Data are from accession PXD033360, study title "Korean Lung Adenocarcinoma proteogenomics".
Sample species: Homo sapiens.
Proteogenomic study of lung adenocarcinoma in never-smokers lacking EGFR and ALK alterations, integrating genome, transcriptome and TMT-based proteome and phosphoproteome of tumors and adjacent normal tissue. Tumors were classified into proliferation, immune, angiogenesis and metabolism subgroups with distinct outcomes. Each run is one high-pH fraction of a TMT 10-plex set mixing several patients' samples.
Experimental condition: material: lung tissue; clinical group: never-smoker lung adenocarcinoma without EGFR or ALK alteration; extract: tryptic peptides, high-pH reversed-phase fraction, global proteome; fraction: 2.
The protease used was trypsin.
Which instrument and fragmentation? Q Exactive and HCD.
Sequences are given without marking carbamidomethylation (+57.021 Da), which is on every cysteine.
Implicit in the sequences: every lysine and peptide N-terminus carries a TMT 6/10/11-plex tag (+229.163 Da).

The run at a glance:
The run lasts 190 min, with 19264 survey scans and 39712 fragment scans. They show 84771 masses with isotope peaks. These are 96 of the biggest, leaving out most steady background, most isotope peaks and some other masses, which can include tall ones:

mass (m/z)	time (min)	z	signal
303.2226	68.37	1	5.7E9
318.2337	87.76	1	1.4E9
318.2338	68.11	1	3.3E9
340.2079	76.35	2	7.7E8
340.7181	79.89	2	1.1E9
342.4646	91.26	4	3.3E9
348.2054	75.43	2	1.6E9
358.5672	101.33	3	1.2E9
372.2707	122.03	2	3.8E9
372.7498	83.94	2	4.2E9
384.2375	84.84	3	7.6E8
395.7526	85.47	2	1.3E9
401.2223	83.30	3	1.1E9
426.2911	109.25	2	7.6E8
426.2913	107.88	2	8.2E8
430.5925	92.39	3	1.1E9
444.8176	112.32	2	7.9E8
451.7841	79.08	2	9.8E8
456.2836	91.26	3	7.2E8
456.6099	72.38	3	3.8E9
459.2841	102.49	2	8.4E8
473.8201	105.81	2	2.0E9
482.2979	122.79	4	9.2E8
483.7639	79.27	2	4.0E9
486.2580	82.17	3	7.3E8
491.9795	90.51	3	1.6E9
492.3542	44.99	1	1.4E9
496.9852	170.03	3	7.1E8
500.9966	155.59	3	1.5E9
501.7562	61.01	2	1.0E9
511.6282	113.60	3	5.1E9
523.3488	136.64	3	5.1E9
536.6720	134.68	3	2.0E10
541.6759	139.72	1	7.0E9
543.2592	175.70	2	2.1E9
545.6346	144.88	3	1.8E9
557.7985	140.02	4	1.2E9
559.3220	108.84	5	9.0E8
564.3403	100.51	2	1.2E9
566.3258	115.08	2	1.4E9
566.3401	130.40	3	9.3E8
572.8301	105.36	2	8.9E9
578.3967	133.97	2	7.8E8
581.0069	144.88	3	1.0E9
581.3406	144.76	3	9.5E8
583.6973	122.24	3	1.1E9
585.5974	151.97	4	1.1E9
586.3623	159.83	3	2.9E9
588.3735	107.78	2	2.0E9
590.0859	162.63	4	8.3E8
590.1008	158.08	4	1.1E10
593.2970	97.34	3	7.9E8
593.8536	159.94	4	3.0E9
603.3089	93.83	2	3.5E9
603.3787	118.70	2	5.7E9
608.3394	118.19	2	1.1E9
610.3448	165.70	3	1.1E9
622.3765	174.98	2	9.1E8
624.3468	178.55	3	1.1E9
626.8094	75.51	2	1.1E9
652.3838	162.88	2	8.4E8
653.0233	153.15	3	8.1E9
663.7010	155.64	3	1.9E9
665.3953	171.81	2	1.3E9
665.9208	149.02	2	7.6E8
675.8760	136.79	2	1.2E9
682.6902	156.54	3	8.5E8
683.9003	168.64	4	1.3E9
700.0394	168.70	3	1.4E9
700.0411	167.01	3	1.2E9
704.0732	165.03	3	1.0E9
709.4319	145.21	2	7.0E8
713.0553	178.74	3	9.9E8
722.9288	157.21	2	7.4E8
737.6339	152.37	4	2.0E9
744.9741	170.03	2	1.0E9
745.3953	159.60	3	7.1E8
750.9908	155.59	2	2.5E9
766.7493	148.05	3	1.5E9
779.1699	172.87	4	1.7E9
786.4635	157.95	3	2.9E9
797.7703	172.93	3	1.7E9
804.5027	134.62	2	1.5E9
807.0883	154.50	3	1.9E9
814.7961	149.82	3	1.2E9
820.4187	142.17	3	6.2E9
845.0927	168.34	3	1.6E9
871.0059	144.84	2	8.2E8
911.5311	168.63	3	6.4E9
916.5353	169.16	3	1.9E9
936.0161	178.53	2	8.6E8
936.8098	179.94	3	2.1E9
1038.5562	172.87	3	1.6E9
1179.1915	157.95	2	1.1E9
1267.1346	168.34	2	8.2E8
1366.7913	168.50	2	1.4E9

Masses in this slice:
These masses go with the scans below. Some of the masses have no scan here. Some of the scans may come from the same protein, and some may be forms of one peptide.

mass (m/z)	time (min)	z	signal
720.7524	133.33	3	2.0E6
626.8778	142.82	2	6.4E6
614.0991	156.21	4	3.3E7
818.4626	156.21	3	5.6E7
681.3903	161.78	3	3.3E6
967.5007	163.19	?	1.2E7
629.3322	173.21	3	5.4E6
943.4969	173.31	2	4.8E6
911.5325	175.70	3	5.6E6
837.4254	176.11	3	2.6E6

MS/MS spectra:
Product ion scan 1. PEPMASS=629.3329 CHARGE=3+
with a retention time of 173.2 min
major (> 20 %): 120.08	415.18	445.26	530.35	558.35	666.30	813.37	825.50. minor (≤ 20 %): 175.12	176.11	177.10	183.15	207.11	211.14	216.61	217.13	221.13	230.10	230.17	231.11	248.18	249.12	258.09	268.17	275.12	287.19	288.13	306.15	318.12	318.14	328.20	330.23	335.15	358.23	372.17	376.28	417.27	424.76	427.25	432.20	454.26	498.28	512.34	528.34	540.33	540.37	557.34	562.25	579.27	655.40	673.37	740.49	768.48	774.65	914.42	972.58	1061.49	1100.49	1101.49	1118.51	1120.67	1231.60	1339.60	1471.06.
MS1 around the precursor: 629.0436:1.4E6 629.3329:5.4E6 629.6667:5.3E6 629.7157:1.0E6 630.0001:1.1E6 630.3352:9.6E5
Best candidate: GASLPLGFTFSFPCR (confidence 99%)
Peak identities: {"120.08": "F immonium", "175.12": "y1", "183.15": "LP-CO internal", "211.14": "LP internal", "216.61": "y3^2+", "221.13": "FT-CO internal", "230.10": "PC-CO internal", "230.17": "whole tag", "231.11": "FT-H2O internal", "249.12": "FT internal", "258.09": "PC internal", "268.17": "PLG internal", "287.19": "b1", "288.13": "GFT-H2O internal", "306.15": "GFT internal", "318.12": "y2-NH3", "330.23": "a2", "335.15": "y2", "358.23": "b2", "415.18": "y3-NH3", "417.27": "a3", "427.25": "b3-H2O", "432.20": "y3", "445.26": "b3", "530.35": "a4", "540.33": "b4-H2O", "558.35": "b4", "562.25": "y4-NH3", "579.27": "y4", "655.40": "b5", "666.30": "y5", "740.49": "a6", "768.48": "b6", "813.37": "y6", "825.50": "b7", "914.42": "y7", "972.58": "b8", "1061.49": "y8", "1100.49": "y9-H2O", "1101.49": "y9-NH3", "1118.51": "y9", "1231.60": "y10"}

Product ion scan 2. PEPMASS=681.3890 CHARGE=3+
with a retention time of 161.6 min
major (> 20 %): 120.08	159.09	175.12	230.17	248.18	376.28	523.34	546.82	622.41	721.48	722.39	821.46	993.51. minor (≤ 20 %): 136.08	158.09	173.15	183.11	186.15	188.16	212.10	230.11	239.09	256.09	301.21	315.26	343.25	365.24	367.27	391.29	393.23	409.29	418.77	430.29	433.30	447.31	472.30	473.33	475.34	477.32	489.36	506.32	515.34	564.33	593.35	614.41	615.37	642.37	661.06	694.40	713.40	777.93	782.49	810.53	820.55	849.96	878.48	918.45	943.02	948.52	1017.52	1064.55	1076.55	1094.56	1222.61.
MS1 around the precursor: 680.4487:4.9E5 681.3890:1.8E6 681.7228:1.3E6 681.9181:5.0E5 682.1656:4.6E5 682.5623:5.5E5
Best candidate: YLSEVGDTQVVVFK (confidence 99%)
Peak identities: {"120.08": "F immonium", "136.08": "Y immonium", "212.10": "TQ-H2O internal", "230.11": "TQ internal", "230.17": "whole tag", "365.24": "a1", "376.28": "y1", "393.23": "b1", "506.32": "b2", "523.34": "y2", "593.35": "b3", "622.41": "y3", "694.40": "a4", "721.48": "y4", "722.39": "b4", "820.55": "y5", "821.46": "b5", "878.48": "b6", "993.51": "b7", "1076.55": "b8-H2O", "1094.56": "b8", "1222.61": "b9"}

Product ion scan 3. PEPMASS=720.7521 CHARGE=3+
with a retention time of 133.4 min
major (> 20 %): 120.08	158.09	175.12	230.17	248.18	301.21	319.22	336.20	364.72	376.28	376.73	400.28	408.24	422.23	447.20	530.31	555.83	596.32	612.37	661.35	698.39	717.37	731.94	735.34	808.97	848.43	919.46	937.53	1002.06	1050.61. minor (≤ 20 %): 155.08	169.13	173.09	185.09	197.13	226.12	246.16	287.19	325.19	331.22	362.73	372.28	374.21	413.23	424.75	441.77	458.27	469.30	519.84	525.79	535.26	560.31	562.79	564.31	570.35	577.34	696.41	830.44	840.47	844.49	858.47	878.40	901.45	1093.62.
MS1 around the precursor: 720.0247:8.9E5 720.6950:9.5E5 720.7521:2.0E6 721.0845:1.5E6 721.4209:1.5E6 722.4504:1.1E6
Best candidate: TAGAPVRLDLPAAPGAVQAR (confidence 99%)
Peak identities: {"158.09": "y1-NH3", "175.12": "y1", "226.12": "GAP internal", "230.17": "whole tag", "246.16": "y2", "325.19": "GAPV internal", "331.22": "b1", "374.21": "y3", "441.77": "b7^2+", "530.31": "b4", "555.83": "b9^2+", "612.37": "b10^2+", "696.41": "b12^2+", "698.39": "y7", "731.94": "b13^2+", "808.97": "b15^2+", "840.47": "y9", "844.49": "b16^2+", "937.53": "y10", "1050.61": "y11", "1093.62": "b9-NH3"}

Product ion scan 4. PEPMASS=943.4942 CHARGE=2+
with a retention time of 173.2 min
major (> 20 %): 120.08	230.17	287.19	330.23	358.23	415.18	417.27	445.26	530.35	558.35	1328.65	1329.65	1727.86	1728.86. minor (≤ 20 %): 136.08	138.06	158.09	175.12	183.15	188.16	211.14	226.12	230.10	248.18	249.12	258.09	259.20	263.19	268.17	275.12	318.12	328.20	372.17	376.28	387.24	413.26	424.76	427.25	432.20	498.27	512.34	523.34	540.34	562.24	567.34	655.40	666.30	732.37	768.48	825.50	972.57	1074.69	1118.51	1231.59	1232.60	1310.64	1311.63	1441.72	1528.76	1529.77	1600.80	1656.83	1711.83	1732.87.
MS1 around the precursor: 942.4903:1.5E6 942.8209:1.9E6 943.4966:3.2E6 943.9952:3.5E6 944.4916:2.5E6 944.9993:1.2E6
Same neutral mass as scan 1, in a different charge state and at about the same time. The peaks in common include that scan's b6, b7, b8, y1, y3, y5, y9 and y10.
Best candidate: GASLPLGFTFSFPCR (confidence 99%)
Peak identities: {"120.08": "F immonium", "158.09": "y1-NH3", "175.12": "y1", "183.15": "LP-CO internal", "211.14": "LP internal", "230.10": "PC-CO internal", "230.17": "whole tag", "249.12": "FT internal", "258.09": "PC internal", "259.20": "a1", "268.17": "PLG internal", "287.19": "b1", "318.12": "y2-NH3", "330.23": "a2", "358.23": "b2", "415.18": "y3-NH3", "417.27": "a3", "427.25": "b3-H2O", "432.20": "y3", "445.26": "b3", "530.35": "a4", "540.34": "b4-H2O", "558.35": "b4", "562.24": "y4-NH3", "655.40": "b5", "666.30": "y5", "768.48": "b6", "825.50": "b7", "972.57": "b8", "1118.51": "y9", "1231.59": "y10", "1232.60": "y10 isotope", "1310.64": "y11-H2O", "1328.65": "y11", "1329.65": "y11 isotope", "1441.72": "y12", "1528.76": "y13", "1529.77": "y13 isotope"}

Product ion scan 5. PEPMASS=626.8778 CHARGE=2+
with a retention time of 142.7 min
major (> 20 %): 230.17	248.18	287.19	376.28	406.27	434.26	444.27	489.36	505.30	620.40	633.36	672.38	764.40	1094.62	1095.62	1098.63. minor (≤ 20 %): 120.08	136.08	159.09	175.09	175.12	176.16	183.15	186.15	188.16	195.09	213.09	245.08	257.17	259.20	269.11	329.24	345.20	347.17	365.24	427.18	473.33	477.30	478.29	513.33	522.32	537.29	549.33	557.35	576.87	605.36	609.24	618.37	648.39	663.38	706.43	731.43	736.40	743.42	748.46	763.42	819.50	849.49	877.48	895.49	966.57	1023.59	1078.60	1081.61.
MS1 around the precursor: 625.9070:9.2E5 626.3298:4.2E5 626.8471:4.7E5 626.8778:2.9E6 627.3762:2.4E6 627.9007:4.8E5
Best candidate: GFAQMLK (confidence 99%)
Peak identities: {"120.08": "F immonium", "230.17": "whole tag", "259.20": "a1", "287.19": "b1", "347.17": "FAQ internal", "376.28": "y1", "406.27": "a2", "434.26": "b2", "477.30": "a3", "489.36": "y2", "505.30": "b3", "605.36": "a4", "618.37": "precursor-NH3^2+", "620.40": "y3", "633.36": "b4", "731.43": "y4-NH3", "736.40": "a5", "748.46": "y4", "764.40": "b5", "819.50": "y5", "849.49": "a6", "877.48": "b6", "966.57": "y6"}

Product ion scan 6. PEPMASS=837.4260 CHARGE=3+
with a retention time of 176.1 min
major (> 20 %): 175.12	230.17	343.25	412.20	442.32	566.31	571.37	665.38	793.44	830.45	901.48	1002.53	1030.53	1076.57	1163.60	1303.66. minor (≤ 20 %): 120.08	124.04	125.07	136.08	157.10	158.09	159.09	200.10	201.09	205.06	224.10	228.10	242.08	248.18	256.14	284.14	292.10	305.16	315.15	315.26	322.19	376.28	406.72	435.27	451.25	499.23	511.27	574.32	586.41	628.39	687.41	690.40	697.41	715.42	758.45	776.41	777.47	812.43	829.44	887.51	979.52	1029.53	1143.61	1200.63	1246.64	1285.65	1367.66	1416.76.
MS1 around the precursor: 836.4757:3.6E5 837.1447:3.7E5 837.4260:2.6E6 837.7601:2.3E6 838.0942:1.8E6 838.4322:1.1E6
Best candidate: IVEGSDAEIGM[Oxidation]SPWQVMLFR (confidence 99%)
Peak identities: {"120.08": "F immonium", "158.09": "y1-NH3", "159.09": "W immonium", "175.12": "y1", "201.09": "AE internal", "205.06": "GM[Oxidation] internal", "230.17": "whole tag", "256.14": "PW-CO internal", "284.14": "PW internal", "292.10": "GM[Oxidation]S internal", "305.16": "y2-NH3", "315.15": "WQ internal", "315.26": "a1", "322.19": "y2", "343.25": "b1", "412.20": "PWQ internal", "435.27": "y3", "442.32": "b2", "499.23": "SPWQ internal", "511.27": "PWQV internal", "566.31": "y4", "571.37": "b3", "628.39": "b4", "665.38": "y5", "697.41": "b5-H2O", "715.42": "b5", "776.41": "y6-NH3", "793.44": "y6", "812.43": "b6-H2O", "830.45": "b6", "901.48": "b7", "979.52": "y7", "1002.53": "a8", "1030.53": "b8", "1076.57": "y8", "1143.61": "b9", "1163.60": "y9", "1200.63": "b10", "1246.64": "y10-CH4SO", "1303.66": "y11-CH4SO", "1367.66": "y11"}

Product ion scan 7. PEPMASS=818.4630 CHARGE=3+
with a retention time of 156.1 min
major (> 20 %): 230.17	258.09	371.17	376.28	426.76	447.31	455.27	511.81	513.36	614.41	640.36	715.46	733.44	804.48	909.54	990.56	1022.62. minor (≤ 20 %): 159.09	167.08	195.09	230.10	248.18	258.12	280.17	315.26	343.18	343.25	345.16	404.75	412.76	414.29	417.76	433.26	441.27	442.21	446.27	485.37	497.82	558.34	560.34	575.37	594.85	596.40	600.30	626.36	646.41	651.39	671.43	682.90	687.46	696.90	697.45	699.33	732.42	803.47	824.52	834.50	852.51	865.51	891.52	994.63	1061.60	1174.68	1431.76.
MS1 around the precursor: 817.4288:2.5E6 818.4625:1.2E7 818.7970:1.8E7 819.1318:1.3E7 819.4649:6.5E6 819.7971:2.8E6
Best candidate: LAVTTHGLPCLAWASAQAK (confidence 99%)
Peak identities: {"159.09": "W immonium", "195.09": "HG internal", "230.10": "PC-CO internal", "230.17": "whole tag", "258.09": "PC internal", "258.12": "AW internal", "315.26": "a1", "343.25": "b1", "345.16": "CLA internal", "371.17": "LPC internal", "376.28": "y1", "414.29": "b2", "417.76": "b6-H2O^2+", "426.76": "b6^2+", "442.21": "PCLA internal", "446.27": "b7-H2O^2+", "447.31": "y2", "455.27": "b7^2+", "485.37": "a3", "511.81": "b8^2+", "513.36": "b3", "558.34": "y3-NH3", "560.34": "b9^2+", "575.37": "y3", "596.40": "b4-H2O", "614.41": "b4", "640.36": "b10^2+", "646.41": "y4", "687.46": "a5", "696.90": "b11^2+", "697.45": "b5-H2O", "699.33": "PCLAWA internal", "715.46": "b5", "732.42": "b12^2+", "733.44": "y5", "804.48": "y6", "824.52": "a6", "834.50": "b6-H2O", "852.51": "b6", "891.52": "b7-H2O", "909.54": "b7", "990.56": "y7", "994.63": "a8", "1022.62": "b8", "1061.60": "y8", "1174.68": "y9", "1431.76": "y11"}

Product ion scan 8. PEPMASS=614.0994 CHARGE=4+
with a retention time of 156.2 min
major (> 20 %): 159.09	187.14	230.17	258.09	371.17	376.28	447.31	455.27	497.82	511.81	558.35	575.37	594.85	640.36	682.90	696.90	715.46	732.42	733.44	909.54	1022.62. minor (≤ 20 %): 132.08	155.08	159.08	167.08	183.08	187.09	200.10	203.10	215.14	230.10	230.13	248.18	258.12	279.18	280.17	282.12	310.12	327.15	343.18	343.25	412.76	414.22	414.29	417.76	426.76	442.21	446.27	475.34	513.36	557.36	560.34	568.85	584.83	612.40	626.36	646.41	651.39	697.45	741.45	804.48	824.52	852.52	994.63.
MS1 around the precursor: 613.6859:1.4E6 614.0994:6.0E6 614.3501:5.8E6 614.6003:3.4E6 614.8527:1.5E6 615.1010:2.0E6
The same neutral mass as scan 7, at another charge and at about the same time. Recurring here: that scan's b11^2+, b12^2+, y1, y2, y3, y4, y5 and y6.
Best candidate: LAVTTHGLPCLAWASAQAK (confidence 99%)
Peak identities: {"159.08": "AS internal", "159.09": "W immonium", "200.10": "AQ internal", "203.10": "TT internal", "230.10": "PC-CO internal", "230.13": "AW-CO internal", "230.17": "whole tag", "258.09": "PC internal", "258.12": "AW internal", "343.25": "b1", "371.17": "LPC internal", "376.28": "y1", "414.29": "b2", "417.76": "b6-H2O^2+", "426.76": "b6^2+", "442.21": "PCLA internal", "446.27": "b7-H2O^2+", "447.31": "y2", "455.27": "b7^2+", "511.81": "b8^2+", "513.36": "b3", "557.36": "y3-H2O", "558.35": "y3-NH3", "560.34": "b9^2+", "575.37": "y3", "640.36": "b10^2+", "646.41": "y4", "696.90": "b11^2+", "697.45": "b5-H2O", "715.46": "b5", "732.42": "b12^2+", "733.44": "y5", "804.48": "y6", "824.52": "a6", "852.52": "b6", "909.54": "b7", "994.63": "a8", "1022.62": "b8"}

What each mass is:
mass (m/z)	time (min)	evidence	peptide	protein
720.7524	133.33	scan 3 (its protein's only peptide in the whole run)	TAGAPVRLDLPAAPGAVQAR	PHRF1 (rests on one peptide)
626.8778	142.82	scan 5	GFAQMLK	CCT8
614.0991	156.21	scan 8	LAVTTHGLPCLAWASAQAK	F2
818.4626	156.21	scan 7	LAVTTHGLPCLAWASAQAK	F2
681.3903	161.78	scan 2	YLSEVGDTQVVVFK	CCT8
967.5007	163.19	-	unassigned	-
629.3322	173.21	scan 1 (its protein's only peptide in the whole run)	GASLPLGFTFSFPCR	HKDC1 (rests on one peptide)
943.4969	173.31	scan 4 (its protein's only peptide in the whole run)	GASLPLGFTFSFPCR	HKDC1 (rests on one peptide)
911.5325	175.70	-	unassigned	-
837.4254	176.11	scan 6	IVEGSDAEIGM[Oxidation]SPWQVMLFR	F2

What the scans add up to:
- Scans 2 and 5: 2 peptides of T-complex protein 1 subunit theta (CCT8, P50990). These scans cover residues 10-16 and 351-364 of its 548 residues.
- Scans 6, 7 and 8: 2 peptides of Prothrombin (F2, P00734). These scans cover residues 225-243 and 364-383 of its 622 residues.